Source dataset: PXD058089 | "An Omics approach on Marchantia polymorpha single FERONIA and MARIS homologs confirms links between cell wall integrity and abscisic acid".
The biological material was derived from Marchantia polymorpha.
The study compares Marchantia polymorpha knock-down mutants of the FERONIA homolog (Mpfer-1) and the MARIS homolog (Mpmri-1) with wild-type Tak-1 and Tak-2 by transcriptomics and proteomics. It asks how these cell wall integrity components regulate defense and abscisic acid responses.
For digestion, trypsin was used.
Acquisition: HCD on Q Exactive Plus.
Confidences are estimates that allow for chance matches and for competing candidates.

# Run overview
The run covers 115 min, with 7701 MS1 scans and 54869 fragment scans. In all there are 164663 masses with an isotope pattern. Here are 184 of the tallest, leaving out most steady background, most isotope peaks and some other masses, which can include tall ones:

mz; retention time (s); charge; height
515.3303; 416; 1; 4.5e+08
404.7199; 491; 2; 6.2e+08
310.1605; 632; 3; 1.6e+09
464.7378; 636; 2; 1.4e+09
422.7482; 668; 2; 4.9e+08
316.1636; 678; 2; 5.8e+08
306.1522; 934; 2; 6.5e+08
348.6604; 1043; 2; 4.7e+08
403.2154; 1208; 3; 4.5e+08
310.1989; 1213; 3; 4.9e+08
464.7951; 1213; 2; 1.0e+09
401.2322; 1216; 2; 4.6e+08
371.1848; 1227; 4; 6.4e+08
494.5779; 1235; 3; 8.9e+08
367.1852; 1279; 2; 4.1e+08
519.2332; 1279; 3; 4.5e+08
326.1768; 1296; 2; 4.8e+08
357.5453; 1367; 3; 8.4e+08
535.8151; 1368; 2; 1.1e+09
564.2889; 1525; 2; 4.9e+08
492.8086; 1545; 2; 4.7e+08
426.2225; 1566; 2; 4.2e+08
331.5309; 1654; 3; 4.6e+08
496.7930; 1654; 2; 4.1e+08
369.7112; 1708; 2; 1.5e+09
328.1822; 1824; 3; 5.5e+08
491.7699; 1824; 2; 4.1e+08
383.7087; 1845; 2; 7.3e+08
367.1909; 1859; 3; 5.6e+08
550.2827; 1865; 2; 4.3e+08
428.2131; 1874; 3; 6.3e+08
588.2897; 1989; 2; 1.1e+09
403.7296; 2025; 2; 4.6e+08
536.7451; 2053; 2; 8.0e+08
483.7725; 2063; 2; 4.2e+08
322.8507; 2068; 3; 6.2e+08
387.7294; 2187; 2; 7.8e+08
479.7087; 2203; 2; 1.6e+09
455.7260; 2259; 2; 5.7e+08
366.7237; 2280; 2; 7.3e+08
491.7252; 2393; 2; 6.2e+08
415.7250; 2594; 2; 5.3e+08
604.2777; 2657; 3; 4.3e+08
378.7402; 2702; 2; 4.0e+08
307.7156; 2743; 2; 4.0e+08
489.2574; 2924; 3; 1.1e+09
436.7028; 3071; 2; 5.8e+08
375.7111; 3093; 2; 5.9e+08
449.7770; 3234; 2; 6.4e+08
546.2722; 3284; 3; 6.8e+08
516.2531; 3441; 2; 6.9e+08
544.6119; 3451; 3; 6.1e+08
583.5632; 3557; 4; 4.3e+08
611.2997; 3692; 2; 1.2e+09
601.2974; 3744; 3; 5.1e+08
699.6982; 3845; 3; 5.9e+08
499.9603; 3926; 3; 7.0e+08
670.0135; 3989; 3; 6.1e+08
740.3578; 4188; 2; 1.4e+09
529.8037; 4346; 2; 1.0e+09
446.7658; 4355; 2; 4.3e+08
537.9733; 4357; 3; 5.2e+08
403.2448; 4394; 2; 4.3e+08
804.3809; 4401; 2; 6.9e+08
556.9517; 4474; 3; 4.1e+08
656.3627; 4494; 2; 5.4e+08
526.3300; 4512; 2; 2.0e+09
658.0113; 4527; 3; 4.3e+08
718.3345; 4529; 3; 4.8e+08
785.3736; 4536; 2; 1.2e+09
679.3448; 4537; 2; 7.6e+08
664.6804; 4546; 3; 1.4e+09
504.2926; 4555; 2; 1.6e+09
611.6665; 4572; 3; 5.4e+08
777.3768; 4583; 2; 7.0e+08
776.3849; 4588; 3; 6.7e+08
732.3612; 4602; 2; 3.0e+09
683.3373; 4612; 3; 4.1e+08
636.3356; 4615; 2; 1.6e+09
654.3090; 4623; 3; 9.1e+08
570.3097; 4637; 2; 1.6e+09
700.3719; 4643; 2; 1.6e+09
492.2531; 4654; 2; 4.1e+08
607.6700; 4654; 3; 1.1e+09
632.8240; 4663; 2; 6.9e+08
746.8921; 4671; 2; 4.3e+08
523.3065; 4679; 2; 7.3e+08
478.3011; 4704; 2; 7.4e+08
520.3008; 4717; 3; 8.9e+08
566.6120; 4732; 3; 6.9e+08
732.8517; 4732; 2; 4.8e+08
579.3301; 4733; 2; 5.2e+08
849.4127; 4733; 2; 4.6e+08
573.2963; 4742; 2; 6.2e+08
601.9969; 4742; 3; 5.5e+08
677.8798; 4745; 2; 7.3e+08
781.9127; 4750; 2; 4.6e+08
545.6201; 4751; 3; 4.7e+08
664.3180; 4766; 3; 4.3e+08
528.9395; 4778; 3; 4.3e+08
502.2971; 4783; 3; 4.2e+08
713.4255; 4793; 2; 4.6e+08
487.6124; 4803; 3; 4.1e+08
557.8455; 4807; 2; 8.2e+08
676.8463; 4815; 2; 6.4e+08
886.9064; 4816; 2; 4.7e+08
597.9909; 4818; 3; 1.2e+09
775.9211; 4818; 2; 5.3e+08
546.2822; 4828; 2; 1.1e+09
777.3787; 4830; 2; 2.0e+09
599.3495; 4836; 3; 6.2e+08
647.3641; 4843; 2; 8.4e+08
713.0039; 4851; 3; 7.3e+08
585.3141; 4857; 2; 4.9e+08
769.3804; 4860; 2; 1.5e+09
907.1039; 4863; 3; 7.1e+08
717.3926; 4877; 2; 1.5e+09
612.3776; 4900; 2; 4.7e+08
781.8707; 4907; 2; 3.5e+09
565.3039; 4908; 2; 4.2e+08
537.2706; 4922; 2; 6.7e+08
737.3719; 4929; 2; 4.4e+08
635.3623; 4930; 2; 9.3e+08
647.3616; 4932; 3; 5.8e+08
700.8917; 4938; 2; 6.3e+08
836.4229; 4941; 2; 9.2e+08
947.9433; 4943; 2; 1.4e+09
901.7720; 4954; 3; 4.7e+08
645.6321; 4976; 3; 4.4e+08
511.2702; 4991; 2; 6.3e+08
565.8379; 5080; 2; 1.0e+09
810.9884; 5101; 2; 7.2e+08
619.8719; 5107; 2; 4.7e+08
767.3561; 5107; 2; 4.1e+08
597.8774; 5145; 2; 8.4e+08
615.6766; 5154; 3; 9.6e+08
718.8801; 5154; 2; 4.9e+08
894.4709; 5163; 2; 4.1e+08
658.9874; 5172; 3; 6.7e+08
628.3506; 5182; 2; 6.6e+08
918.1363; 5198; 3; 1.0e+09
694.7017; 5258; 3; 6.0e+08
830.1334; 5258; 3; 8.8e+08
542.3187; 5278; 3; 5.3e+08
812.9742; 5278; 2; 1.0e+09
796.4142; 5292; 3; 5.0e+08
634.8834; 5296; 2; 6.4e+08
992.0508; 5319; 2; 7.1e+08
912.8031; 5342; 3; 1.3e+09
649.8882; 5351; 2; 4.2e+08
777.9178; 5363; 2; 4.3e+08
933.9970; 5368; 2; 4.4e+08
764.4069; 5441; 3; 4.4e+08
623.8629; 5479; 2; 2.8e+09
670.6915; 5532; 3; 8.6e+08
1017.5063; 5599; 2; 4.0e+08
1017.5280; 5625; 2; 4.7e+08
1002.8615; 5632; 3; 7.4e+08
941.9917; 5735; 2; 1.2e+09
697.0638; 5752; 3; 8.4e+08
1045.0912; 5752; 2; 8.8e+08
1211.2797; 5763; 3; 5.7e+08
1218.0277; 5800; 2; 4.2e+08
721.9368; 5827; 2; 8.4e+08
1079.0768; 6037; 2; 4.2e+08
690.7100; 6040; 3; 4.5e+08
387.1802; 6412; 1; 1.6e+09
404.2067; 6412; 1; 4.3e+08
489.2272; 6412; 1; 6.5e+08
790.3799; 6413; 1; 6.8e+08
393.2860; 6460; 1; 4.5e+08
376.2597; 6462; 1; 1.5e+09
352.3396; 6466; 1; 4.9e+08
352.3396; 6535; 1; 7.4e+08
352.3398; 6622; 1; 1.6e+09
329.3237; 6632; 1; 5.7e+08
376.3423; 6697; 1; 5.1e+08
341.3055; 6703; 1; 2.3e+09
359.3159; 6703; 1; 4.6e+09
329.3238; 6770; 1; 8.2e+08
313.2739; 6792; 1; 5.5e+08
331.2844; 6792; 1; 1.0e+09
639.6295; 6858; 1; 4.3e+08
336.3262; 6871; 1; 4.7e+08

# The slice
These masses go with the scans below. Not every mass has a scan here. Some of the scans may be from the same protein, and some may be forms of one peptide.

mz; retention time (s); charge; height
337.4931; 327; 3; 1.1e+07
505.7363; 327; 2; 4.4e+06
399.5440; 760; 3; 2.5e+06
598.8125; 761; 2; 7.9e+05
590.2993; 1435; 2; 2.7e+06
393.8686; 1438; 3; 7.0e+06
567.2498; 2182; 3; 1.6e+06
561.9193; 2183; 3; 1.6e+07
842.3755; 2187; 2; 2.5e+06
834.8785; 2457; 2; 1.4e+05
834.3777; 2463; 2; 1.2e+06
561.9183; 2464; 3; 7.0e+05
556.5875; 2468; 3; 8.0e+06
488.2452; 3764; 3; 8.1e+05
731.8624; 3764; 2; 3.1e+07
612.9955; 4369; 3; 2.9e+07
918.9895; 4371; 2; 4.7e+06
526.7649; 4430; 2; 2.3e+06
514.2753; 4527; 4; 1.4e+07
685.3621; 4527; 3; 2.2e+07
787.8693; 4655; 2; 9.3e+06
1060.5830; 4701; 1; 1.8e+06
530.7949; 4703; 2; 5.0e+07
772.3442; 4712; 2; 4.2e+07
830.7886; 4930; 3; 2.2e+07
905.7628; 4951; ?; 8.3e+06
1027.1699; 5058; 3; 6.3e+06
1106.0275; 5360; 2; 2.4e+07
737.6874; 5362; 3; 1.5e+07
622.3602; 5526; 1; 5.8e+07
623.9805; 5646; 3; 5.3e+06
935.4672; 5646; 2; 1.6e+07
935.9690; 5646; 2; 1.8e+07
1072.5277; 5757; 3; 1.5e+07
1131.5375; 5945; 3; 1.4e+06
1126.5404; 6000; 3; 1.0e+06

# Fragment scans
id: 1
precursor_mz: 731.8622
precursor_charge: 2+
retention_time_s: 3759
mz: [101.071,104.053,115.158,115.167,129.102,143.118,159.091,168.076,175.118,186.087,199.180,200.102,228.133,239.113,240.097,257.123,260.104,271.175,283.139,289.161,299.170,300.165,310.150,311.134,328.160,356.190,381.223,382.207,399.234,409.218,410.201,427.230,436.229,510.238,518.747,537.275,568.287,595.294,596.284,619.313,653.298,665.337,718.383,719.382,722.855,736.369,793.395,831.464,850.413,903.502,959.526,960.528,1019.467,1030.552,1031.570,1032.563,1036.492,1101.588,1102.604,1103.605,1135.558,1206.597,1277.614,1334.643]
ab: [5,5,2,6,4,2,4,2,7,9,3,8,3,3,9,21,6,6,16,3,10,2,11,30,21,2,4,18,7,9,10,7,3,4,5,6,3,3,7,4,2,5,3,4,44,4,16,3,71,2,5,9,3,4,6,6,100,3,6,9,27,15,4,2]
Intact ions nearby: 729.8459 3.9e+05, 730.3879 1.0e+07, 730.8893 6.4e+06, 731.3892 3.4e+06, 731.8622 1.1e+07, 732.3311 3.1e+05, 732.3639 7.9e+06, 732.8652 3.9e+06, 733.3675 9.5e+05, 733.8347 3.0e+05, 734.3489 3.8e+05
Possible sequences:
#1 QGAAVWGGAQTFNR: near certain
Protein: Eukaryotic translation initiation factor 3 subunit B (AXG93_2646s1190, A0A176W7B0)
Fragment ions:
y1: 175.118
y2: 289.161
y3: 436.229
y4: 537.275
y5: 665.337
y6: 736.369
y7: 793.395
y8: 850.413
y9: 1036.492
y9^2: 518.747
y10: 1135.558
y10^2: 568.287
y11: 1206.597
y13: 1334.643
b2: 186.087
b3: 257.123
b4: 328.160
b5: 427.230
y9-NH3: 1019.467
y9-NH3^2: 510.238
b2-H2O: 168.076
b3-H2O: 239.113
b3-NH3: 240.097
b4-H2O: 310.150
b4-NH3: 311.134
b5-H2O: 409.218
b5-NH3: 410.201
b6-H2O: 595.294
b6-NH3: 596.284
b7-NH3: 653.298
a1: 101.071
a4: 300.165
a5: 399.234
p-H2O^2: 722.855
internal AQ: 200.102
internal GAAV: 299.170
immonium W: 159.091
Looks chimeric with: GAMVAAGALVTQNTR (2+), giving b3 260.104, y5 619.313, y6 718.383, y7 831.464, y9 959.526

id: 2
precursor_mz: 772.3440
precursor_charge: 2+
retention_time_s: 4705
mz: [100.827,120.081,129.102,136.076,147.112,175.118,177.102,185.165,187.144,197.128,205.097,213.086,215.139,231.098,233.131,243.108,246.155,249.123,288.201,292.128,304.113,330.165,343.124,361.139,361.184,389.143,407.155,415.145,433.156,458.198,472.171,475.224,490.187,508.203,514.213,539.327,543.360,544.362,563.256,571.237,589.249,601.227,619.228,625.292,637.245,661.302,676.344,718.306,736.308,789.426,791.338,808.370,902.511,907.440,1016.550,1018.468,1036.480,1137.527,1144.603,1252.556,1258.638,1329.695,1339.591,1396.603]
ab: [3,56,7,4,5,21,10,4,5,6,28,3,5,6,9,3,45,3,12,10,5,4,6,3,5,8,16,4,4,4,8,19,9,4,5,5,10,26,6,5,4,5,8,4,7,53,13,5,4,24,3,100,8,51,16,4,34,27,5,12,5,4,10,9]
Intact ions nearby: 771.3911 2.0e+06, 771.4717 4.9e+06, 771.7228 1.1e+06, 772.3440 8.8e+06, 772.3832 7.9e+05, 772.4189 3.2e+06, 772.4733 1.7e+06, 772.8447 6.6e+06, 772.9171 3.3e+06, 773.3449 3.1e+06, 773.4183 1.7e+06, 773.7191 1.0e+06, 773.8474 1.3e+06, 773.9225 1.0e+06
Possible sequences:
#1 FGSDTEVFWNDAR: near certain
Protein: Eukaryotic translation initiation factor 3 subunit B (AXG93_2646s1190, A0A176W7B0)
Fragment ions:
y1: 175.118
y2: 246.155
y3: 361.184
y4: 475.224
y5: 661.302
y6: 808.370
y7: 907.440
y8: 1036.480
y9: 1137.527
y10: 1252.556
y11: 1339.591
y12: 1396.603
b2: 205.097
b3: 292.128
b4: 407.155
b5: 508.203
b6: 637.245
b7: 736.308
y4-NH3: 458.198
y6-NH3: 791.338
y8-H2O: 1018.468
b4-H2O: 389.143
b5-H2O: 490.187
b6-H2O: 619.228
b7-H2O: 718.306
a2: 177.102
internal TE-H2O: 213.086
internal TE: 231.098
internal SDT: 304.113
internal TEV: 330.165
internal SDTE: 433.156
immonium F: 120.081

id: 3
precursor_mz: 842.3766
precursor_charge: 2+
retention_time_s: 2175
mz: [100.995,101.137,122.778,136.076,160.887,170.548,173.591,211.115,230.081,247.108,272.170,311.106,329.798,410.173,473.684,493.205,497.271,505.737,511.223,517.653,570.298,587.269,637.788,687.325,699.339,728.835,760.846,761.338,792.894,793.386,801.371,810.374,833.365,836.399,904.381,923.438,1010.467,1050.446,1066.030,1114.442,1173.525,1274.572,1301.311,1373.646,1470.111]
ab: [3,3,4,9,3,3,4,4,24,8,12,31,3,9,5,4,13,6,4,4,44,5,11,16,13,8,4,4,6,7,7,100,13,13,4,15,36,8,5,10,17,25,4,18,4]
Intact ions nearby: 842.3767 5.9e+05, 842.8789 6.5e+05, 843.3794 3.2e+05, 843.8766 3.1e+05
Possible sequences:
#1 YM[+15.9949]VTYSSHEPSNPR: near certain
Protein: Eukaryotic translation initiation factor 3 subunit B (AXG93_2646s1190, A0A176W7B0)
Fragment ions:
y2: 272.170
y5: 570.298
y6: 699.339
y7: 836.399
y8: 923.438
y9: 1010.467
y9^2: 505.737
y10: 1173.525
y10^2: 587.269
y11: 1274.572
y11^2: 637.788
y12: 1373.646
y12^2: 687.325
y13^2: 760.846
b2: 311.106
b3: 410.173
b4: 511.223
b8^2: 493.205
b9: 1114.442
b2-CH4SO: 247.108
b9-CH4SO: 1050.446
p-CH4SO^2: 810.374
p-H2O^2: 833.365
immonium Y: 136.076

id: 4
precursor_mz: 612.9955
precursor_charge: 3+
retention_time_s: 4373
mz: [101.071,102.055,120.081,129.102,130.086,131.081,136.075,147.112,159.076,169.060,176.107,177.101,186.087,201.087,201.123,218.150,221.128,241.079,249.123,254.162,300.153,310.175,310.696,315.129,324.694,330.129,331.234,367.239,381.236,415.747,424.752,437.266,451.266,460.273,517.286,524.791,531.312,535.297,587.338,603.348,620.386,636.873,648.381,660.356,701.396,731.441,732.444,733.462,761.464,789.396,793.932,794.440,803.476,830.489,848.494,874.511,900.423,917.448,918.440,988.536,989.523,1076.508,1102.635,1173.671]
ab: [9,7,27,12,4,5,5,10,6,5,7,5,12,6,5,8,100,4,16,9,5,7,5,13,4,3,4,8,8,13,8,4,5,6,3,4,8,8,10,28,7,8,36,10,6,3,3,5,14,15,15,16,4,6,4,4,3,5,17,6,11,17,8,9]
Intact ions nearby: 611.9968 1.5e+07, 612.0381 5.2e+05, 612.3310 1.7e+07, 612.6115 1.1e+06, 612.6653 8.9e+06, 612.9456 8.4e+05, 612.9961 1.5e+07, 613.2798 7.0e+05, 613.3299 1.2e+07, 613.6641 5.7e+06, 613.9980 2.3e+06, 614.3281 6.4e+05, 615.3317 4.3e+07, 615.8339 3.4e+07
Possible sequences:
#1 PRPPSLLSAEEEAEIAK: near certain
Protein: Eukaryotic translation initiation factor 3 subunit B (AXG93_2646s1190, A0A176W7B0)
Fragment ions:
y1: 147.112
y2: 218.150
y3: 331.234
y4: 460.273
y5: 531.312
y6: 660.356
y7: 789.396
y8: 918.440
y10: 1076.508
b2: 254.162
b5: 535.297
b6: 648.381
b6^2: 324.694
b7: 761.464
b7^2: 381.236
b8: 848.494
b8^2: 424.752
b10^2: 524.791
y1-H2O: 129.102
y1-NH3: 130.086
y2-NH3: 201.123
y8-H2O: 900.423
b5-H2O: 517.286
b8-H2O: 830.489
b8-H2O^2: 415.747
b9-H2O^2: 451.266
a6: 620.386
internal AEE: 330.129
immonium E: 102.055

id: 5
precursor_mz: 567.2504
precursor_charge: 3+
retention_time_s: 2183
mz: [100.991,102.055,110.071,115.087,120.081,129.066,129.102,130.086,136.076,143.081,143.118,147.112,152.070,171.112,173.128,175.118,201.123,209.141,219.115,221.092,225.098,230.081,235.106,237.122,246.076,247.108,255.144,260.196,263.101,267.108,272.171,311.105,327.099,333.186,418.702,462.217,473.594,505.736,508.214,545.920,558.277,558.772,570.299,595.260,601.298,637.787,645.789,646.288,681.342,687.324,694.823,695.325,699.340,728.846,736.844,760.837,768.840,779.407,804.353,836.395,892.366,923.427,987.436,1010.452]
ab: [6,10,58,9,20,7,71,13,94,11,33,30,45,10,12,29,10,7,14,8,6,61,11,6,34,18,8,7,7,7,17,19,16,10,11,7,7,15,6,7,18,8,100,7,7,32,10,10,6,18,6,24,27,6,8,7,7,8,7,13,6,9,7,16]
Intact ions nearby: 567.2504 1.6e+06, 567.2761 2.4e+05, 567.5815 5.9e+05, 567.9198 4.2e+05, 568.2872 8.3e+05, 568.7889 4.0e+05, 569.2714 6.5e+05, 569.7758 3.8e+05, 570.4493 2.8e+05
Possible sequences: no peptide assigned

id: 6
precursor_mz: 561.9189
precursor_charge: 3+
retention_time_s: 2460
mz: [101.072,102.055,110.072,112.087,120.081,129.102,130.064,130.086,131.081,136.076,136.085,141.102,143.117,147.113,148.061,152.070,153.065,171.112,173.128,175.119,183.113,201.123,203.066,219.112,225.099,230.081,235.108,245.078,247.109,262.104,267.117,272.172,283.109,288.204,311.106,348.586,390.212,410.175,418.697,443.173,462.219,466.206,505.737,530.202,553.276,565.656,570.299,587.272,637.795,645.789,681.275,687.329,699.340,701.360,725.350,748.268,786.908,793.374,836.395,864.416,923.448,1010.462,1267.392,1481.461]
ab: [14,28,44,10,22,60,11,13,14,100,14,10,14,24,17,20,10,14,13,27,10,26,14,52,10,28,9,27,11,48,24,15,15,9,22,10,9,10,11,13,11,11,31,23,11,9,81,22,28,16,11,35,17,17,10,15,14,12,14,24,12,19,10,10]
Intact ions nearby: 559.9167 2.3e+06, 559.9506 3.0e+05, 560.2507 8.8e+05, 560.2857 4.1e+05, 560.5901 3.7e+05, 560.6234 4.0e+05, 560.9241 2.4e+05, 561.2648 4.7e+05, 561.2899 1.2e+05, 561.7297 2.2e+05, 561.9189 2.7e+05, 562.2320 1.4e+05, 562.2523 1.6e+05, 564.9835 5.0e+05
The same neutral mass as scan 3, at another charge, but 5 min later. Shared peaks include scan 3's y6, y7, y8, y9, y9^2, y10^2, y11^2 and y12^2.
Possible sequences:
#1 YM[+15.9949]VTYSSHEPSNPR: near certain
Protein: Eukaryotic translation initiation factor 3 subunit B (AXG93_2646s1190, A0A176W7B0)
Fragment ions:
y1: 175.119
y2: 272.172
y5: 570.299
y6: 699.340
y7: 836.395
y7^2: 418.697
y8: 923.448
y8^2: 462.219
y9: 1010.462
y9^2: 505.737
y10^2: 587.272
y11^2: 637.795
y12^2: 687.329
b2: 311.106
b3: 410.175
y5-NH3: 553.276
b2-CH4SO: 247.109
a2: 283.109
immonium E: 102.055
immonium H: 110.072
immonium R-NH3: 112.087
immonium Y: 136.076

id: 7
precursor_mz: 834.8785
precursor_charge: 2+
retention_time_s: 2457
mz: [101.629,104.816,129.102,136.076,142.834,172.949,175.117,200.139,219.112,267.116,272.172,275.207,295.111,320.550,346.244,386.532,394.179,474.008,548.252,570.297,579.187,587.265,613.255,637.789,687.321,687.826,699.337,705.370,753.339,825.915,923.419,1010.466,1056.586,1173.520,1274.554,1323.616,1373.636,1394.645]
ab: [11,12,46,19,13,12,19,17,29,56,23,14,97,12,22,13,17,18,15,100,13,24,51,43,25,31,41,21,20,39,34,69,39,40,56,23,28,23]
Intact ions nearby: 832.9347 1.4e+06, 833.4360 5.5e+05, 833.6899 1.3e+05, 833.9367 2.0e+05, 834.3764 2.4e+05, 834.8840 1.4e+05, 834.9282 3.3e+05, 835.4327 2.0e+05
Possible sequences:
#1 YMVTYSSHEPSNPR at M+1: near certain
Protein: Eukaryotic translation initiation factor 3 subunit B (AXG93_2646s1190, A0A176W7B0)
Fragment ions:
y1: 175.117
y2: 272.172
y5: 570.297
y6: 699.337
y8: 923.419
y9: 1010.466
y10: 1173.520
y10^2: 587.265
y11: 1274.554
y11^2: 637.789
y12: 1373.636
y12^2: 687.321
b2: 295.111
b3: 394.179
a2: 267.116
immonium Y: 136.076
y12^2 isotope: 687.826

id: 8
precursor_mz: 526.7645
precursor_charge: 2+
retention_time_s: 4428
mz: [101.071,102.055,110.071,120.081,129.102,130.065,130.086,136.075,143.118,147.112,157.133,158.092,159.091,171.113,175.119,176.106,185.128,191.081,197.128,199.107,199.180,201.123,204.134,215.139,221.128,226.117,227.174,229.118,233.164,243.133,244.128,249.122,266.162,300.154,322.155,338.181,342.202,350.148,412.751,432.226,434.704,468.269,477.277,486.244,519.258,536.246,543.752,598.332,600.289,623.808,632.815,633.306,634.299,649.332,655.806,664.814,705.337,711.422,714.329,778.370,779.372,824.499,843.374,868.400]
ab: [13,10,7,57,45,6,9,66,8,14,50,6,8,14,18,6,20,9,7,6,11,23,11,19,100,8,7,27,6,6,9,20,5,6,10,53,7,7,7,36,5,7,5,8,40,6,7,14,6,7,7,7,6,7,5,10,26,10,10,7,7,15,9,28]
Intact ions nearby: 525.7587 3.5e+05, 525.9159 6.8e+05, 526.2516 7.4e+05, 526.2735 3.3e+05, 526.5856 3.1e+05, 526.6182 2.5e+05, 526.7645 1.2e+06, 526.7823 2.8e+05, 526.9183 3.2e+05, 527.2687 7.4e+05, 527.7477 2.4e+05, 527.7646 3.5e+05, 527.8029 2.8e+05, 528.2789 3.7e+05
Possible sequences:
#1 ALYWSPMGK: near certain
Protein: Eukaryotic translation initiation factor 3 subunit B (AXG93_2646s1190, A0A176W7B0)
Fragment ions:
y1: 147.112
y2: 204.134
y4: 432.226
y5: 519.258
y6: 705.337
y7: 868.400
y7^2: 434.704
b2: 185.128
y1-H2O: 129.102
y1-NH3: 130.086
a2: 157.133
immonium Y: 136.075
immonium W: 159.091

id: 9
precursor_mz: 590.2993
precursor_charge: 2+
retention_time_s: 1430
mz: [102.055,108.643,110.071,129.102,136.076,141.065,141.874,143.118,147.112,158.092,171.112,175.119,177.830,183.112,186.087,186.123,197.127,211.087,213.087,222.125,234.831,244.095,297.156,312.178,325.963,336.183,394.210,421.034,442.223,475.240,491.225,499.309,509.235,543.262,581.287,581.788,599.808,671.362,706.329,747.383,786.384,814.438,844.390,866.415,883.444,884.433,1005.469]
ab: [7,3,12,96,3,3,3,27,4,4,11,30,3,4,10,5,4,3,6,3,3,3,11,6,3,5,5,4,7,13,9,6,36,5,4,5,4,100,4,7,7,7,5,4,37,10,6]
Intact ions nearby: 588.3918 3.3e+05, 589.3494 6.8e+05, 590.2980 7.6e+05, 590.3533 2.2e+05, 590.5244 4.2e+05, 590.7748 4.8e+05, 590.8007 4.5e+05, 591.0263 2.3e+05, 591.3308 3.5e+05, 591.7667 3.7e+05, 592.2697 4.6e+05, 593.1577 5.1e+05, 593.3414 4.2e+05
Possible sequences:
#1 [-17.0265]-QGKPDPVYHR: near certain
Protein: Eukaryotic translation initiation factor 3 subunit B (AXG93_2646s1190, A0A176W7B0)
Fragment ions:
y1: 175.119
y2: 312.178
y3: 475.240
y5: 671.362
y5^2: 336.183
y6: 786.384
y7: 883.444
y7^2: 442.223
b3: 297.156
b4: 394.210
b5: 509.235
b9: 1005.469
y1-NH3: 158.092
y7-NH3: 866.415
b5-H2O: 491.225
a2: 141.065
p-H2O^2: 581.287
p-NH3^2: 581.788
internal GK: 186.123
internal PV: 197.127
internal PD: 213.087
immonium H: 110.071
immonium Y: 136.076

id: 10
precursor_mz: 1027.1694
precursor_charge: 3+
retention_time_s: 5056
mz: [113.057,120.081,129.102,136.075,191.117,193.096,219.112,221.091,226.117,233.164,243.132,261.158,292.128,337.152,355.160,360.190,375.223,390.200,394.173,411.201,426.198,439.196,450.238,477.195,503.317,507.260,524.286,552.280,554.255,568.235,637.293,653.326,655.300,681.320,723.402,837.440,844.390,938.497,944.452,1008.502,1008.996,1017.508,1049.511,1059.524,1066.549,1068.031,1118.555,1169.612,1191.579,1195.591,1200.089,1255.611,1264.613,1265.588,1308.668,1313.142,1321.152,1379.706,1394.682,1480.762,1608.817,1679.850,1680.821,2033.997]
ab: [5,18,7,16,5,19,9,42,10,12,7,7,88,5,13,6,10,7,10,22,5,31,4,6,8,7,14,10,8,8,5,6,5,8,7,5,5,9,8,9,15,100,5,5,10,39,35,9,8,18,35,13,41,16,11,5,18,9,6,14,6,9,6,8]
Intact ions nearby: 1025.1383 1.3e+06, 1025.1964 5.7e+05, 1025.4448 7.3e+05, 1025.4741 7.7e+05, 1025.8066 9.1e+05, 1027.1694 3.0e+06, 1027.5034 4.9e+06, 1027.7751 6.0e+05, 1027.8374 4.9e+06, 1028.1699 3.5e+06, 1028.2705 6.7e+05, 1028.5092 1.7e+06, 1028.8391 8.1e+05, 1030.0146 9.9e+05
Possible sequences:
#1 GYAFIEYTTPQEAQTAIEQTNGYKLDK: near certain
Protein: Eukaryotic translation initiation factor 3 subunit B (AXG93_2646s1190, A0A176W7B0)
Fragment ions:
y3: 375.223
y4: 503.317
y6: 723.402
y7: 837.440
y8: 938.497
y9: 1066.549
y10: 1195.591
y11: 1308.668
y12: 1379.706
y13: 1480.762
y14: 1608.817
y15: 1679.850
y18: 2033.997
y18^2: 1017.508
y19^2: 1068.031
y20^2: 1118.555
y21^2: 1200.089
y22^2: 1264.613
y23^2: 1321.152
y24^2: 1394.682
b2: 221.091
b3: 292.128
b4: 439.196
b5: 552.280
b6: 681.320
b7: 844.390
y1-H2O: 129.102
y18-H2O^2: 1008.502
y18-NH3^2: 1008.996
y19-NH3^2: 1059.524
y21-NH3^2: 1191.579
y22-H2O^2: 1255.611
a2: 193.096
a4: 411.201
a5: 524.286
a6: 653.326
internal AF-CO: 191.117
internal AF: 219.112
internal PQ: 226.117
internal FI-CO: 233.164
internal IE: 243.132
internal FI: 261.158
internal PQE-H2O: 337.152
internal PQE: 355.160
internal FIE: 390.200
internal PQEA: 426.198
internal PQEAQ: 554.255
internal PQEAQT: 655.300
immonium F: 120.081
immonium Y: 136.075

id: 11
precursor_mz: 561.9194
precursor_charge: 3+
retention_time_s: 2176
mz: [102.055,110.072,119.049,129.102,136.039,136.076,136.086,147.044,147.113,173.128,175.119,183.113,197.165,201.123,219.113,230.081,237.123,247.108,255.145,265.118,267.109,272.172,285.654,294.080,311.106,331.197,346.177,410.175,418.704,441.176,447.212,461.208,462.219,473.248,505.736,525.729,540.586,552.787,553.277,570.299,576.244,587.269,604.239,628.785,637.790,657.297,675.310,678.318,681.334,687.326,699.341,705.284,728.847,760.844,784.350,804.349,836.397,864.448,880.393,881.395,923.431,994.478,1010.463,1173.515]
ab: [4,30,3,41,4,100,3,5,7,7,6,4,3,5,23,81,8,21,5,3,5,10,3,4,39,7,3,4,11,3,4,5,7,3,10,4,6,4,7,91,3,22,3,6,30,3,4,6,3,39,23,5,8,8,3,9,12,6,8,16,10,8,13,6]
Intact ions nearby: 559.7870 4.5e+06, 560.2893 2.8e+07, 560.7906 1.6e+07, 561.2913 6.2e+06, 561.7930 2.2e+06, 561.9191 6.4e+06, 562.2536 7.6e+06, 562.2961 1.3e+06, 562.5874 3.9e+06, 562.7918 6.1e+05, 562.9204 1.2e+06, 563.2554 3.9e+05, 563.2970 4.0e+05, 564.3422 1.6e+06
Same precursor as scan 6, but 5 min earlier. Shared peaks include that scan's y7^2, y8, y8^2, y9, y9^2, y10^2, y11^2 and y12^2.
Possible sequences:
#1 YM[+15.9949]VTYSSHEPSNPR: near certain
Protein: Eukaryotic translation initiation factor 3 subunit B (AXG93_2646s1190, A0A176W7B0)
Fragment ions:
y1: 175.119
y2: 272.172
y4: 473.248
y4^2: 237.123
y5: 570.299
y5^2: 285.654
y6: 699.341
y7: 836.397
y7^2: 418.704
y8: 923.431
y8^2: 462.219
y9: 1010.463
y9^2: 505.736
y10^2: 587.269
y11^2: 637.790
y12^2: 687.326
y13^2: 760.844
b2: 311.106
b3: 410.175
y2-NH3: 255.145
y5-NH3: 553.277
y6-H2O: 681.334
y11-H2O^2: 628.785
y12-H2O^2: 678.318
y13-CH4SO^2: 728.847
b2-CH4SO: 247.108
b3-CH4SO: 346.177
b7-CH4SO: 784.350
p-CH4SO^3: 540.586
internal VT-CO: 173.128
internal VT-H2O: 183.113
internal VT: 201.123
internal TY: 265.118
internal HE: 267.109
internal SSHE: 441.176
immonium E: 102.055
immonium H: 110.072
immonium Y: 136.076

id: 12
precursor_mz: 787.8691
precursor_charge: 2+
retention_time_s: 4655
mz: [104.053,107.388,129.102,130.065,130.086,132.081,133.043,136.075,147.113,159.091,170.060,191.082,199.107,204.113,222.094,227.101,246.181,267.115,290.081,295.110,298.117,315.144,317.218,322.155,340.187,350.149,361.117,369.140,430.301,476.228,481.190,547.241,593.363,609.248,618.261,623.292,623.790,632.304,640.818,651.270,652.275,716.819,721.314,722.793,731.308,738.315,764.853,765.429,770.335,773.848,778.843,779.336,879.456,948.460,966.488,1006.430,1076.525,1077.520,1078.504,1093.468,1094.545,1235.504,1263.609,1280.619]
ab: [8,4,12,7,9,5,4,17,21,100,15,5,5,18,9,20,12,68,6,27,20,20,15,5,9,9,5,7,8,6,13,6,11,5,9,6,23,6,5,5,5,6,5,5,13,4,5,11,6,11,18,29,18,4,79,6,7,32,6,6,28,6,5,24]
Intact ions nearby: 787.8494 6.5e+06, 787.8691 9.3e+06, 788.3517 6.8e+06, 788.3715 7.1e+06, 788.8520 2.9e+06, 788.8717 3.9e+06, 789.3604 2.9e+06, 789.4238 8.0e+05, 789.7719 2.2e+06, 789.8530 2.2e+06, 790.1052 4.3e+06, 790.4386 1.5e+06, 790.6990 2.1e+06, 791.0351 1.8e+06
Possible sequences:
#1 MYWQSNGDYLAVK: near certain
Protein: Eukaryotic translation initiation factor 3 subunit B (AXG93_2646s1190, A0A176W7B0)
Fragment ions:
y1: 147.113
y2: 246.181
y3: 317.218
y4: 430.301
y5: 593.363
y8: 879.456
y9: 966.488
y10: 1094.545
y11: 1280.619
y11^2: 640.818
b2: 295.110
b3: 481.190
b4: 609.248
y1-H2O: 129.102
y1-NH3: 130.086
y10-NH3: 1077.520
y11-NH3: 1263.609
y11-NH3^2: 632.304
a2: 267.115
internal WQ: 315.144
internal YW-CO: 322.155
internal YW: 350.149
immonium M: 104.053
immonium Y: 136.075
immonium W: 159.091

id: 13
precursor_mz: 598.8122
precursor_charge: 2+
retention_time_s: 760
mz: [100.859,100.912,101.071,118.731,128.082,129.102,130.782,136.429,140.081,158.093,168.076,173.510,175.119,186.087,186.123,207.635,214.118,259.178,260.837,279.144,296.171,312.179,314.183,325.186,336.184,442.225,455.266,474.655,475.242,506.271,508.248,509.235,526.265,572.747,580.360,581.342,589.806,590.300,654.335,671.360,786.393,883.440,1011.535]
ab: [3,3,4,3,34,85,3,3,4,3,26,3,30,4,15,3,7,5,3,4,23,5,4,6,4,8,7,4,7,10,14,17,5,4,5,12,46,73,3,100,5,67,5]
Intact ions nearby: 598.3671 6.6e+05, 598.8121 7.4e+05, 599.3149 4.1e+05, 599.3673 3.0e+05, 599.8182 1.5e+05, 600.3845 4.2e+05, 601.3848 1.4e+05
Against scan 9, the neutral mass is about 17.03 Da heavier. Recurring here: that scan's y1, y2, y3, y5, y5^2, y6, y7 and y7^2. Shifted by that mass: that scan's b3 to 314.183, b5 to 526.265.
Possible sequences:
#1 QGKPDPVYHR: near certain
Protein: Eukaryotic translation initiation factor 3 subunit B (AXG93_2646s1190, A0A176W7B0)
Fragment ions:
y1: 175.119
y2: 312.179
y3: 475.242
y5: 671.360
y5^2: 336.184
y6: 786.393
y7: 883.440
y7^2: 442.225
y8: 1011.535
y8^2: 506.271
b2: 186.087
b3: 314.183
b5: 526.265
y5-NH3: 654.335
b2-H2O: 168.076
b3-H2O: 296.171
b5-H2O: 508.248
b5-NH3: 509.235
a1: 101.071
a2: 158.093
p-H2O^2: 589.806
p-NH3^2: 590.300
internal GK: 186.123

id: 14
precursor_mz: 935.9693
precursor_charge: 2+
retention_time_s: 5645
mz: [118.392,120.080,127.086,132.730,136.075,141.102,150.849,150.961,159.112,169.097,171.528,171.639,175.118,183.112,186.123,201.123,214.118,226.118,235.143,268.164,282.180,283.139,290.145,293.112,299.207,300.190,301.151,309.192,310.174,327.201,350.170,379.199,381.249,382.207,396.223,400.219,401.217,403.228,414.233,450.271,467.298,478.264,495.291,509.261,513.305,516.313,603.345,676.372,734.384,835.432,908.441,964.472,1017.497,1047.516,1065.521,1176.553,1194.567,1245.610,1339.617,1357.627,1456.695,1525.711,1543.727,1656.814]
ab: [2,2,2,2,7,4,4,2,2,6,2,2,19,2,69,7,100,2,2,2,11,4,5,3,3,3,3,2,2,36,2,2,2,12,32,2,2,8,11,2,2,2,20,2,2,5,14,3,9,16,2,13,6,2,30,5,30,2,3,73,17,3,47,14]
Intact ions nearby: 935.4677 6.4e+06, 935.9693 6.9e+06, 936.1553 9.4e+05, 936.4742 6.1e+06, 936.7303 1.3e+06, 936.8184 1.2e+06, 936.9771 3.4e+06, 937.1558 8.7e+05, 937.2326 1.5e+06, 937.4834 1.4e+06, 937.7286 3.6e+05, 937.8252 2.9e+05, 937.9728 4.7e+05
Possible sequences:
#1 NVISVYETETMSLLDR at M+1: near certain
Protein: Eukaryotic translation initiation factor 3 subunit B (AXG93_2646s1190, A0A176W7B0)
Fragment ions:
y1: 175.118
y2: 290.145
y3: 403.228
y4: 516.313
y5: 603.345
y6: 734.384
y7: 835.432
y8: 964.472
y9: 1065.521
y10: 1194.567
y11: 1357.627
y12: 1456.695
y13: 1543.727
y14: 1656.814
b2: 214.118
b3: 327.201
b4: 414.233
b5: 513.305
y9-H2O: 1047.516
y10-H2O: 1176.553
y11-H2O: 1339.617
y13-H2O: 1525.711
b3-H2O: 309.192
b3-NH3: 310.174
b4-H2O: 396.223
b5-H2O: 495.291
a2: 186.123
a3: 299.207
internal IS-H2O: 183.112
internal IS: 201.123
internal VIS-H2O: 282.180
internal YE: 293.112
internal VIS: 300.190
internal SVY: 350.170
immonium Y: 136.075

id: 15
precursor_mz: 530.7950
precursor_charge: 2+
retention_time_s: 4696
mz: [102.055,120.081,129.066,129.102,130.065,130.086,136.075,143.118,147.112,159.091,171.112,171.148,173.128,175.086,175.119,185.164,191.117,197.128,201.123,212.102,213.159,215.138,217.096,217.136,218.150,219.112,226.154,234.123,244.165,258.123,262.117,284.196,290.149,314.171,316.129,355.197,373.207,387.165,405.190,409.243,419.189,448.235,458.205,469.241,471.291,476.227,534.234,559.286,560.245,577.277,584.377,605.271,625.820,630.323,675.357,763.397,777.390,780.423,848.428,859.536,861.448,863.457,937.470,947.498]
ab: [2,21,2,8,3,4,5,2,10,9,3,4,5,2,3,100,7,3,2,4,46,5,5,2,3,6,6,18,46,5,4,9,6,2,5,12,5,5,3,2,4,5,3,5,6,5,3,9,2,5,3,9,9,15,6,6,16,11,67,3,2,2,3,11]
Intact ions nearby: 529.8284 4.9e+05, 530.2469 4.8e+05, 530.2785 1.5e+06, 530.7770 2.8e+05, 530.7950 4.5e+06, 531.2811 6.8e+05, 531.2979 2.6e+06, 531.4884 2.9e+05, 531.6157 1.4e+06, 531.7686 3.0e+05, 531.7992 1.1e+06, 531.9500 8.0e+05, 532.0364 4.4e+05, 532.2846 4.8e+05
Possible sequences:
#1 IVAFAWEPK: near certain
Protein: Eukaryotic translation initiation factor 3 subunit B (AXG93_2646s1190, A0A176W7B0)
Fragment ions:
y1: 147.112
y2: 244.165
y3: 373.207
y4: 559.286
y5: 630.323
y6: 777.390
y7: 848.428
y8: 947.498
b2: 213.159
b3: 284.196
y1-H2O: 129.102
y1-NH3: 130.086
y2-H2O: 226.154
y3-H2O: 355.197
a2: 185.164
internal VA-CO: 143.118
internal VA: 171.112
internal AF-CO: 191.117
internal AF: 219.112
internal AW: 258.123
internal AFA: 290.149
internal WE: 316.129
internal AWE: 387.165
internal FAW: 405.190
internal AFAW: 476.227
internal FAWE: 534.234
immonium E: 102.055
immonium F: 120.081
immonium W: 159.091

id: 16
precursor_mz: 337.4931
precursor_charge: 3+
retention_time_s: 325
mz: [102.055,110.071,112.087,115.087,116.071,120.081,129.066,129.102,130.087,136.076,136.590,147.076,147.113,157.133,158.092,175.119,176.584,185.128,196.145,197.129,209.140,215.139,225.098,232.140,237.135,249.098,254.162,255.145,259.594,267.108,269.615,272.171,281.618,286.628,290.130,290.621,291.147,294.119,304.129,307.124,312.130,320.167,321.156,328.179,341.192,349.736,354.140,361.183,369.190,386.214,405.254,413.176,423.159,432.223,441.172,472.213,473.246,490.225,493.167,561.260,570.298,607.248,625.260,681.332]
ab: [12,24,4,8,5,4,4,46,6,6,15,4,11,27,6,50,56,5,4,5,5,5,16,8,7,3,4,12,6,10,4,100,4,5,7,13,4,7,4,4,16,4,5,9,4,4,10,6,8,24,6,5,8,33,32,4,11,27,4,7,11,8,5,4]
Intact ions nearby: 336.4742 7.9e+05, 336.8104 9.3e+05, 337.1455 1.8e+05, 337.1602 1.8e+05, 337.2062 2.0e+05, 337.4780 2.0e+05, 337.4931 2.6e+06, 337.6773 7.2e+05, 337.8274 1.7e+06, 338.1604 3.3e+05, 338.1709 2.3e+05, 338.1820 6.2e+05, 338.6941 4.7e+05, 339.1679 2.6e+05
Relative to scan 6, the neutral mass is about 673.28 Da lighter. Shared peaks include that scan's y1, y2 and y5.
Possible sequences:
#1 SSHEPSNPR: near certain
Protein: Eukaryotic translation initiation factor 3 subunit B (AXG93_2646s1190, A0A176W7B0)
Fragment ions:
y1: 175.119
y2: 272.171
y2^2: 136.590
y3: 386.214
y4: 473.246
y5: 570.298
b3: 312.130
b4: 441.172
b5^2: 269.615
b6: 625.260
y1-NH3: 158.092
y2-H2O: 254.162
y2-NH3: 255.145
y3-NH3: 369.190
y6-H2O: 681.332
b3-H2O: 294.119
b4-H2O: 423.159
b6-H2O: 607.248
b6-H2O^2: 304.129
a2: 147.076
a4: 413.176
internal SH: 225.098
internal HE-H2O: 249.098
internal HE: 267.108
internal SHE: 354.140
immonium E: 102.055
immonium H: 110.071
immonium R-NH3: 112.087

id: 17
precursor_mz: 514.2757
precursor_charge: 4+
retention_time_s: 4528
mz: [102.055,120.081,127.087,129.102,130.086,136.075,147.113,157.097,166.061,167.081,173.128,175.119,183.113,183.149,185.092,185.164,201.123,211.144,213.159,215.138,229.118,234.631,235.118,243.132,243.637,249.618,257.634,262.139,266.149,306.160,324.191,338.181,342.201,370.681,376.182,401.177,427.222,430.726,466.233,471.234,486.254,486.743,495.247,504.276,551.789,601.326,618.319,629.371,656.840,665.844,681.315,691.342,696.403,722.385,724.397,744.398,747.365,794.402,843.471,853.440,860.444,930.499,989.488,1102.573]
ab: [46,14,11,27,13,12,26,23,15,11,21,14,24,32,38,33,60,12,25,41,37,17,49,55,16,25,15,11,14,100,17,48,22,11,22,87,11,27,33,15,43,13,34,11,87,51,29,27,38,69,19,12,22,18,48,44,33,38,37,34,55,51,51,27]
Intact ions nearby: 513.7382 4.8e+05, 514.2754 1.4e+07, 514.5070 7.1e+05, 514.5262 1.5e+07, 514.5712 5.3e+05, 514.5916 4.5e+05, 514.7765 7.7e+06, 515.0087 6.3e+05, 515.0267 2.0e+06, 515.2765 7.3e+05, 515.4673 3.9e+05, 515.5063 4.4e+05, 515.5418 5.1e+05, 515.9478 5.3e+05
Possible sequences:
#1 ERDIPIEVLELENKNDK: near certain
Protein: Eukaryotic translation initiation factor 3 subunit B (AXG93_2646s1190, A0A176W7B0)
Fragment ions:
y1: 147.113
y2: 262.139
y3: 376.182
y4: 504.276
y5: 618.319
y6: 747.365
y7: 860.444
y7^2: 430.726
y8: 989.488
y8^2: 495.247
y9: 1102.573
y9^2: 551.789
y10^2: 601.326
y11^2: 665.844
y12^2: 722.385
b3: 401.177
b4^2: 257.634
b5^2: 306.160
b6: 724.397
b7: 853.440
b7^2: 427.222
y1-H2O: 129.102
y1-NH3: 130.086
y4-H2O^2: 243.637
y11-H2O^2: 656.840
a1: 102.055
a6: 696.403
internal IP-CO: 183.149
internal VL-CO: 185.164
internal DI-CO: 201.123
internal IP: 211.144
internal VL: 213.159
internal IE-CO: 215.138
internal DI: 229.118
internal IE: 243.132
internal IEV-H2O: 324.191
internal IEV: 342.201

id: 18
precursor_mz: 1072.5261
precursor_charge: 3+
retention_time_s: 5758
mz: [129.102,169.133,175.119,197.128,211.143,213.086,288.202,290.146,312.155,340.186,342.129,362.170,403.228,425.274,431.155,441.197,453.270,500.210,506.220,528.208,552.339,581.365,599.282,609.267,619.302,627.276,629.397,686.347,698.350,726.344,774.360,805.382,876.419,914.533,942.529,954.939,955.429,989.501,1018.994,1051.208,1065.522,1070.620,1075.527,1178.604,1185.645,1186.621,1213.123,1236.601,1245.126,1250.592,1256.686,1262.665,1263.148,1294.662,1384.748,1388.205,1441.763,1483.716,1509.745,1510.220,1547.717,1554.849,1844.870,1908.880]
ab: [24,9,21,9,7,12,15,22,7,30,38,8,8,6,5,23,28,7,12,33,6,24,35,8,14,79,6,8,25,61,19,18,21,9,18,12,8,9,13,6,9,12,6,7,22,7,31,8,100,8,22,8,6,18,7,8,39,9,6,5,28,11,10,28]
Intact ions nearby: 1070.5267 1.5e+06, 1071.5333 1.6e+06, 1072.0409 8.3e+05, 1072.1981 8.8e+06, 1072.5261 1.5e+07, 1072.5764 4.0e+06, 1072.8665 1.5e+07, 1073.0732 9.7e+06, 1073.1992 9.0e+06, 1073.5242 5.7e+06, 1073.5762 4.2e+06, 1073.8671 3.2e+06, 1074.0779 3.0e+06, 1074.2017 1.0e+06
Possible sequences:
#1 VPDEWVPLEIKPYTPAENM[+15.9949]LAWLTDDR at M+1: very likely
Protein: Eukaryotic translation initiation factor 3 subunit B (AXG93_2646s1190, A0A176W7B0)
Fragment ions:
y1: 175.119
y2: 290.146
y4: 506.220
y5: 619.302
y6: 805.382
y7: 876.419
y8: 989.501
y10: 1250.592
y13: 1547.717
y13^2: 774.360
y16: 1908.880
y16^2: 954.939
y17^2: 1018.994
y18^2: 1075.527
y21^2: 1245.126
y22^2: 1294.662
b2: 197.128
b3: 312.155
b4: 441.197
b5: 627.276
b6: 726.344
b9: 1065.522
b10: 1178.604
y13-CH4SO: 1483.716
y16-CH4SO: 1844.870
y21-CH4SO^2: 1213.123
y21-NH3^2: 1236.601
b5-H2O: 609.267
a2: 169.133
a5: 599.282
a6: 698.350
internal PL: 211.143
internal PD: 213.086
internal PLE: 340.186
internal PDE: 342.129
internal PYT: 362.170
internal DEW: 431.155
internal PLEI: 453.270
internal PDEW: 528.208
internal PLEIK: 581.365

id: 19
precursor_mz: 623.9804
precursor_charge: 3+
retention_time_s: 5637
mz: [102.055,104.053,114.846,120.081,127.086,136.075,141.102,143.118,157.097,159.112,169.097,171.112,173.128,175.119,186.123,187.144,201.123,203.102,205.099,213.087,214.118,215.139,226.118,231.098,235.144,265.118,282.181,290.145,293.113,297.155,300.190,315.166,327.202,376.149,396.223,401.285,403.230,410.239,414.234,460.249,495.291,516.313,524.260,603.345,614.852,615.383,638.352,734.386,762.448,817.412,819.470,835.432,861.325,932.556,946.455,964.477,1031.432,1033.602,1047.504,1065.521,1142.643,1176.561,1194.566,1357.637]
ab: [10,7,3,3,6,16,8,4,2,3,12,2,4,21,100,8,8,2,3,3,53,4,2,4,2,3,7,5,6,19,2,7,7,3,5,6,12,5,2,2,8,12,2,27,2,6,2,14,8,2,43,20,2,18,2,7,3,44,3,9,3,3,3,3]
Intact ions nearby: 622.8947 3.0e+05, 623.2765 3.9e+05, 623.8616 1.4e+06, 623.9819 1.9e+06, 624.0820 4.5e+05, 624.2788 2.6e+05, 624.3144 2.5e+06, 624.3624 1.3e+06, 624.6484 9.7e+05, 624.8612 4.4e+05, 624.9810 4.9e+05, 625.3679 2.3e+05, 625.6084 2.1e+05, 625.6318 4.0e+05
Possible sequences:
#1 NVISVYETETMSLLDR: near certain
Protein: Eukaryotic translation initiation factor 3 subunit B (AXG93_2646s1190, A0A176W7B0)
Fragment ions:
y1: 175.119
y2: 290.145
y3: 403.230
y4: 516.313
y5: 603.345
y6: 734.386
y7: 835.432
y8: 964.477
y9: 1065.521
y10: 1194.566
y11: 1357.637
b2: 214.118
b3: 327.202
b4: 414.234
y9-H2O: 1047.504
y9-H2O^2: 524.260
y10-H2O: 1176.561
b4-H2O: 396.223
b5-H2O: 495.291
a2: 186.123
internal IS-CO: 173.128
internal IS: 201.123
internal ET-CO: 203.102
internal ET-H2O: 213.087
internal ET: 231.098
internal YE-CO: 265.118
internal VIS-H2O: 282.181
internal YE: 293.113
internal VIS: 300.190
immonium E: 102.055
immonium M: 104.053
immonium Y: 136.075
Looks chimeric with: NVTLGFVDLLR (2+), giving b3 315.166, y3 401.285, y5 615.383, y6 762.448, y7 819.470, y8 932.556, y9 1033.602

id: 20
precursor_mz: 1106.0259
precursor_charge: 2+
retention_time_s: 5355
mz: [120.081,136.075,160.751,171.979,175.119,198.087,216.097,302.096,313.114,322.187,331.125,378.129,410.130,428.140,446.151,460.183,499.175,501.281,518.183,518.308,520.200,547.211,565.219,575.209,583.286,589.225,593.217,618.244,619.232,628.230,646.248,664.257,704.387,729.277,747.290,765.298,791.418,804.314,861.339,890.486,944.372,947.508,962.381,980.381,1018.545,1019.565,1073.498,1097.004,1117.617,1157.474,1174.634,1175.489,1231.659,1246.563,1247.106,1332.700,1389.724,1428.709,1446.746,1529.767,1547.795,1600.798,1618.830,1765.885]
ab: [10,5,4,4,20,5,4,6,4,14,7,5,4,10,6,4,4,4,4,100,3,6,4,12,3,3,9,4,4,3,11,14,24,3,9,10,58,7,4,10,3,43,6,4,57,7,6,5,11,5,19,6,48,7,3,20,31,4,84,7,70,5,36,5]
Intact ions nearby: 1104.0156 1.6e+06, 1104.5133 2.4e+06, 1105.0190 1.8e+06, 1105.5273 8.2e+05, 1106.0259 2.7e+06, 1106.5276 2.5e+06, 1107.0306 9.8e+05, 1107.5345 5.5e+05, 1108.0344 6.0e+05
Possible sequences:
#1 GSADDFATGGTGGVAGVSWPVFR: near certain
Protein: Eukaryotic translation initiation factor 3 subunit B (AXG93_2646s1190, A0A176W7B0)
Fragment ions:
y1: 175.119
y2: 322.187
y4: 518.308
y5: 704.387
y6: 791.418
y7: 890.486
y8: 947.508
y9: 1018.545
y10: 1117.617
y11: 1174.634
y12: 1231.659
y13: 1332.700
y14: 1389.724
y15: 1446.746
y16: 1547.795
y17: 1618.830
y18: 1765.885
b3: 216.097
b4: 331.125
b5: 446.151
b6: 593.217
b7: 664.257
b8: 765.298
y4-NH3: 501.281
b3-H2O: 198.087
b4-H2O: 313.114
b5-H2O: 428.140
b6-H2O: 575.209
b7-H2O: 646.248
b8-H2O: 747.290
b9-H2O: 804.314
b10-H2O: 861.339
b11-H2O: 962.381
b14-H2O: 1175.489
internal ADD: 302.096
internal DDF: 378.129
immonium F: 120.081

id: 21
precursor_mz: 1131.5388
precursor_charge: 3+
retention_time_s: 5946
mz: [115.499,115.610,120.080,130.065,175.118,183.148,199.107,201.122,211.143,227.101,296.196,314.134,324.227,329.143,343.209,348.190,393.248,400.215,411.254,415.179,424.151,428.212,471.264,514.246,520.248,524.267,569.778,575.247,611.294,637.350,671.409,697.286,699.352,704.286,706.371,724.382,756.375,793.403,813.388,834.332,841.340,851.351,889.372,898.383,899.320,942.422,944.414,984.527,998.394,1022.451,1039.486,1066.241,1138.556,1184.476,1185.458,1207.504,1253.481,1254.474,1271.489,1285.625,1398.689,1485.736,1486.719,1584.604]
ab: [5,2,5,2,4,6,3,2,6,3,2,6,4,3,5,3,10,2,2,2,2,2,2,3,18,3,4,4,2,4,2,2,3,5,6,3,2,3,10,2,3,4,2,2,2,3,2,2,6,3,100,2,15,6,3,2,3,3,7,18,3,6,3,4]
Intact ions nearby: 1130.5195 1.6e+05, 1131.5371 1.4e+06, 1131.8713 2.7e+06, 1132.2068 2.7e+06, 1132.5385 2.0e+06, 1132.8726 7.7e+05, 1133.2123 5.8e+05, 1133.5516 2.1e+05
Possible sequences:
#1 VDNVM[+15.9949]EFM[+15.9949]WSPTDPLLSLFVPEGGGGNQPAR: near certain
Protein: Eukaryotic translation initiation factor 3 subunit B (AXG93_2646s1190, A0A176W7B0)
Fragment ions:
y1: 175.118
y3: 343.209
y4: 471.264
y7: 699.352
y8: 756.375
y9: 813.388
y10: 942.422
y11: 1039.486
y11^2: 520.248
y12: 1138.556
y12^2: 569.778
y13: 1285.625
y14: 1398.689
y15: 1485.736
b3: 329.143
b4: 428.212
b5: 575.247
b6: 704.286
b7: 851.351
b8: 998.394
b9: 1184.476
b10: 1271.489
b13: 1584.604
y11-NH3: 1022.451
b7-NH3: 834.332
b10-CH4SO: 1207.504
b10-H2O: 1253.481
b10-NH3: 1254.474
a4: 400.215
internal PL-CO: 183.148
internal PT: 199.107
internal LS: 201.122
internal PL: 211.143
internal PE: 227.101
internal PTD: 314.134
internal PLL: 324.227
internal SLF: 348.190
internal M[+15.9949]EF: 424.151
internal PTDPL: 524.267
internal PTDPLL: 637.350
internal PLLSLF: 671.409
immonium F: 120.080

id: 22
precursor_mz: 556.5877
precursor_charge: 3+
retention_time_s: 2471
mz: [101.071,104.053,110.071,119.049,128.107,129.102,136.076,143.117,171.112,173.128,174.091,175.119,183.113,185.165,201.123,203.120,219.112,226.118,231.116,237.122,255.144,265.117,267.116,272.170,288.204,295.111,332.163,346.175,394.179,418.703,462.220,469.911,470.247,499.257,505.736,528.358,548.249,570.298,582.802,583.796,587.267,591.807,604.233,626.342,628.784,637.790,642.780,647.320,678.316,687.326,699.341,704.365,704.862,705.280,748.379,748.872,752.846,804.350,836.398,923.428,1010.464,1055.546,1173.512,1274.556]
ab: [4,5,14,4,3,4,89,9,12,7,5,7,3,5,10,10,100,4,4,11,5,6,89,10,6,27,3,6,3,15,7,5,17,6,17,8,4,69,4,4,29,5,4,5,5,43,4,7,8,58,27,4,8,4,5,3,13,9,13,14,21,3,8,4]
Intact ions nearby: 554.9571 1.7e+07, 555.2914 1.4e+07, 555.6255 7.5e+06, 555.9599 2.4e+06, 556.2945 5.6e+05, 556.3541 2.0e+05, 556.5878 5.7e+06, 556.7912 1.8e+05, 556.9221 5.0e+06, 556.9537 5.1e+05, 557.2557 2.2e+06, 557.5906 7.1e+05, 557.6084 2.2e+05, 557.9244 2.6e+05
Compared with scan 6, the neutral mass is about 15.99 Da lighter. Shared peaks include scan 6's y7^2, y8, y8^2, y9, y9^2, y10^2, y11^2 and y12^2. Shifted by that mass: that scan's b2 to 295.111, b3 to 394.179.
Possible sequences:
#1 YMVTYSSHEPSNPR: near certain
Protein: Eukaryotic translation initiation factor 3 subunit B (AXG93_2646s1190, A0A176W7B0)
Fragment ions:
y1: 175.119
y2: 272.170
y4^2: 237.122
y5: 570.298
y6: 699.341
y7: 836.398
y7^2: 418.703
y8: 923.428
y8^2: 462.220
y9: 1010.464
y9^2: 505.736
y10: 1173.512
y10^2: 587.267
y11^2: 637.790
y12^2: 687.326
y13^2: 752.846
b2: 295.111
b3: 394.179
y2-NH3: 255.144
y11-H2O^2: 628.784
y12-H2O^2: 678.316
a2: 267.116
internal VT-CO: 173.128
internal VT-H2O: 183.113
internal VT: 201.123
internal MV-CO: 203.120
internal MV: 231.116
internal TY: 265.117
internal MVT: 332.163
immonium M: 104.053
immonium H: 110.071
immonium Y: 136.076

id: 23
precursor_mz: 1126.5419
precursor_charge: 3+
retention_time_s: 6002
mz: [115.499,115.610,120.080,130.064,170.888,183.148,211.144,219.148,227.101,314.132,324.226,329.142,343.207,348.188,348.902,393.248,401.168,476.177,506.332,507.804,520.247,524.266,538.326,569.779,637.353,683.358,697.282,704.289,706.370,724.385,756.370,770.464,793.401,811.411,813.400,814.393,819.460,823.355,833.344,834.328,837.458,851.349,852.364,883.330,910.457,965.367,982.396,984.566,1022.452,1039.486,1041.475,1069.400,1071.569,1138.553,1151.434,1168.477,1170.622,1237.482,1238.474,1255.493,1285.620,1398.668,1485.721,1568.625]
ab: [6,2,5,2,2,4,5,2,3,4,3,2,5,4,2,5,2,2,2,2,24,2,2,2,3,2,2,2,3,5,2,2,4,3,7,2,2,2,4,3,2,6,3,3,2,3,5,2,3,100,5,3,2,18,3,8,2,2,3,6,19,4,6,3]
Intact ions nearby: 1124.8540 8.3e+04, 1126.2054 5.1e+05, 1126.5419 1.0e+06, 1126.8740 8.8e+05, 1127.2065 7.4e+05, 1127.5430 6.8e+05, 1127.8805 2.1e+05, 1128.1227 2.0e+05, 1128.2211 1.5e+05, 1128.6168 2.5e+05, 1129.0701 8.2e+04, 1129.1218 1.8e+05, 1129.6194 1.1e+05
Possible sequences:
#1 VDNVM[+15.9949]EFMWSPTDPLLSLFVPEGGGGNQPAR at M+1: very likely
Protein: Eukaryotic translation initiation factor 3 subunit B (AXG93_2646s1190, A0A176W7B0)
Fragment ions:
y3: 343.207
y8: 756.370
y9: 813.400
y11: 1039.486
y11^2: 520.247
y12: 1138.553
y12^2: 569.779
y13: 1285.620
y15: 1485.721
b3: 329.142
b6: 704.289
b7: 851.349
b8: 982.396
b9: 1168.477
b10: 1255.493
b13: 1568.625
y11-NH3: 1022.452
b7-H2O: 833.344
b7-NH3: 834.328
b8-NH3: 965.367
b9-NH3: 1151.434
b10-H2O: 1237.482
b10-NH3: 1238.474
a7: 823.355
internal PL-CO: 183.148
internal PL: 211.144
internal PE: 227.101
internal PTD: 314.132
internal PLL: 324.226
internal SLF: 348.188
internal DNVM[+15.9949]: 476.177
internal PTDPL: 524.266
internal PTDPLL: 637.353
immonium F: 120.080

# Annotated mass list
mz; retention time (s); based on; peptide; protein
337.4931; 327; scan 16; SSHEPSNPR; Eukaryotic translation initiation factor 3 subunit B (A0A176W7B0)
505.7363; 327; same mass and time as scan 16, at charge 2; SSHEPSNPR; Eukaryotic translation initiation factor 3 subunit B (A0A176W7B0)
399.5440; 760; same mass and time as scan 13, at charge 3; QGKPDPVYHR; Eukaryotic translation initiation factor 3 subunit B (A0A176W7B0)
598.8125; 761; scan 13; QGKPDPVYHR; Eukaryotic translation initiation factor 3 subunit B (A0A176W7B0)
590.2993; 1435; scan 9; [-17.0265]-QGKPDPVYHR; Eukaryotic translation initiation factor 3 subunit B (A0A176W7B0)
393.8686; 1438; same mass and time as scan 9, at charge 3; [-17.0265]-QGKPDPVYHR; Eukaryotic translation initiation factor 3 subunit B (A0A176W7B0)
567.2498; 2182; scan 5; unknown; -
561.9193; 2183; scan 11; YM[+15.9949]VTYSSHEPSNPR; Eukaryotic translation initiation factor 3 subunit B (A0A176W7B0)
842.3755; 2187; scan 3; YM[+15.9949]VTYSSHEPSNPR; Eukaryotic translation initiation factor 3 subunit B (A0A176W7B0)
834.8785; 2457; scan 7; YMVTYSSHEPSNPR at M+1; Eukaryotic translation initiation factor 3 subunit B (A0A176W7B0)
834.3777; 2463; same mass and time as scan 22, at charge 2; YMVTYSSHEPSNPR; Eukaryotic translation initiation factor 3 subunit B (A0A176W7B0)
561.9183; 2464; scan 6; YM[+15.9949]VTYSSHEPSNPR; Eukaryotic translation initiation factor 3 subunit B (A0A176W7B0)
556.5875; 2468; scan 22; YMVTYSSHEPSNPR; Eukaryotic translation initiation factor 3 subunit B (A0A176W7B0)
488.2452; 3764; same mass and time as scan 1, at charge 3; QGAAVWGGAQTFNR; Eukaryotic translation initiation factor 3 subunit B (A0A176W7B0)
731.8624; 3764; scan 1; QGAAVWGGAQTFNR; Eukaryotic translation initiation factor 3 subunit B (A0A176W7B0)
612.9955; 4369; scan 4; PRPPSLLSAEEEAEIAK; Eukaryotic translation initiation factor 3 subunit B (A0A176W7B0)
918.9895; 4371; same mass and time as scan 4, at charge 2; PRPPSLLSAEEEAEIAK; Eukaryotic translation initiation factor 3 subunit B (A0A176W7B0)
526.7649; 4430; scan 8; ALYWSPMGK; Eukaryotic translation initiation factor 3 subunit B (A0A176W7B0)
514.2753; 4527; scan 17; ERDIPIEVLELENKNDK; Eukaryotic translation initiation factor 3 subunit B (A0A176W7B0)
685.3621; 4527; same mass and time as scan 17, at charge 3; ERDIPIEVLELENKNDK; Eukaryotic translation initiation factor 3 subunit B (A0A176W7B0)
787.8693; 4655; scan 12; MYWQSNGDYLAVK; Eukaryotic translation initiation factor 3 subunit B (A0A176W7B0)
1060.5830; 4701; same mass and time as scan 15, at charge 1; IVAFAWEPK; Eukaryotic translation initiation factor 3 subunit B (A0A176W7B0)
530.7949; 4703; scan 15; IVAFAWEPK; Eukaryotic translation initiation factor 3 subunit B (A0A176W7B0)
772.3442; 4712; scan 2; FGSDTEVFWNDAR; Eukaryotic translation initiation factor 3 subunit B (A0A176W7B0)
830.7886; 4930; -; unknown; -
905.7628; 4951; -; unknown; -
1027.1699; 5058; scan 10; GYAFIEYTTPQEAQTAIEQTNGYKLDK; Eukaryotic translation initiation factor 3 subunit B (A0A176W7B0)
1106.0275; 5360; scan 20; GSADDFATGGTGGVAGVSWPVFR; Eukaryotic translation initiation factor 3 subunit B (A0A176W7B0)
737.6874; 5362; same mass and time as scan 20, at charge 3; GSADDFATGGTGGVAGVSWPVFR; Eukaryotic translation initiation factor 3 subunit B (A0A176W7B0)
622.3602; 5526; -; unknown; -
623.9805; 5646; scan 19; NVISVYETETMSLLDR; Eukaryotic translation initiation factor 3 subunit B (A0A176W7B0)
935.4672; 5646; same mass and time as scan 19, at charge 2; NVISVYETETMSLLDR; Eukaryotic translation initiation factor 3 subunit B (A0A176W7B0)
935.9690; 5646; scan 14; NVISVYETETMSLLDR at M+1; Eukaryotic translation initiation factor 3 subunit B (A0A176W7B0)
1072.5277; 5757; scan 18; VPDEWVPLEIKPYTPAENM[+15.9949]LAWLTDDR at M+1; Eukaryotic translation initiation factor 3 subunit B (A0A176W7B0)
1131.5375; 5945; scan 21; VDNVM[+15.9949]EFM[+15.9949]WSPTDPLLSLFVPEGGGGNQPAR; Eukaryotic translation initiation factor 3 subunit B (A0A176W7B0)
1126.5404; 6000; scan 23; VDNVM[+15.9949]EFMWSPTDPLLSLFVPEGGGGNQPAR at M+1; Eukaryotic translation initiation factor 3 subunit B (A0A176W7B0)

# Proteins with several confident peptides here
- Scans 1, 2, 3, 4, 6, 7, 8, 9, 10, 11, 12, 13, 14, 15, 16, 17, 18, 19, 20, 21, 22 and 23: 15 peptides of Eukaryotic translation initiation factor 3 subunit B (AXG93_2646s1190, A0A176W7B0). These scans cover residues 120-146, 164-190, 199-221, 244-257, 277-290, 313-335, 361-376, 381-411, 436-448, 470-495, 538-546 and 630-646 of its 740 residues.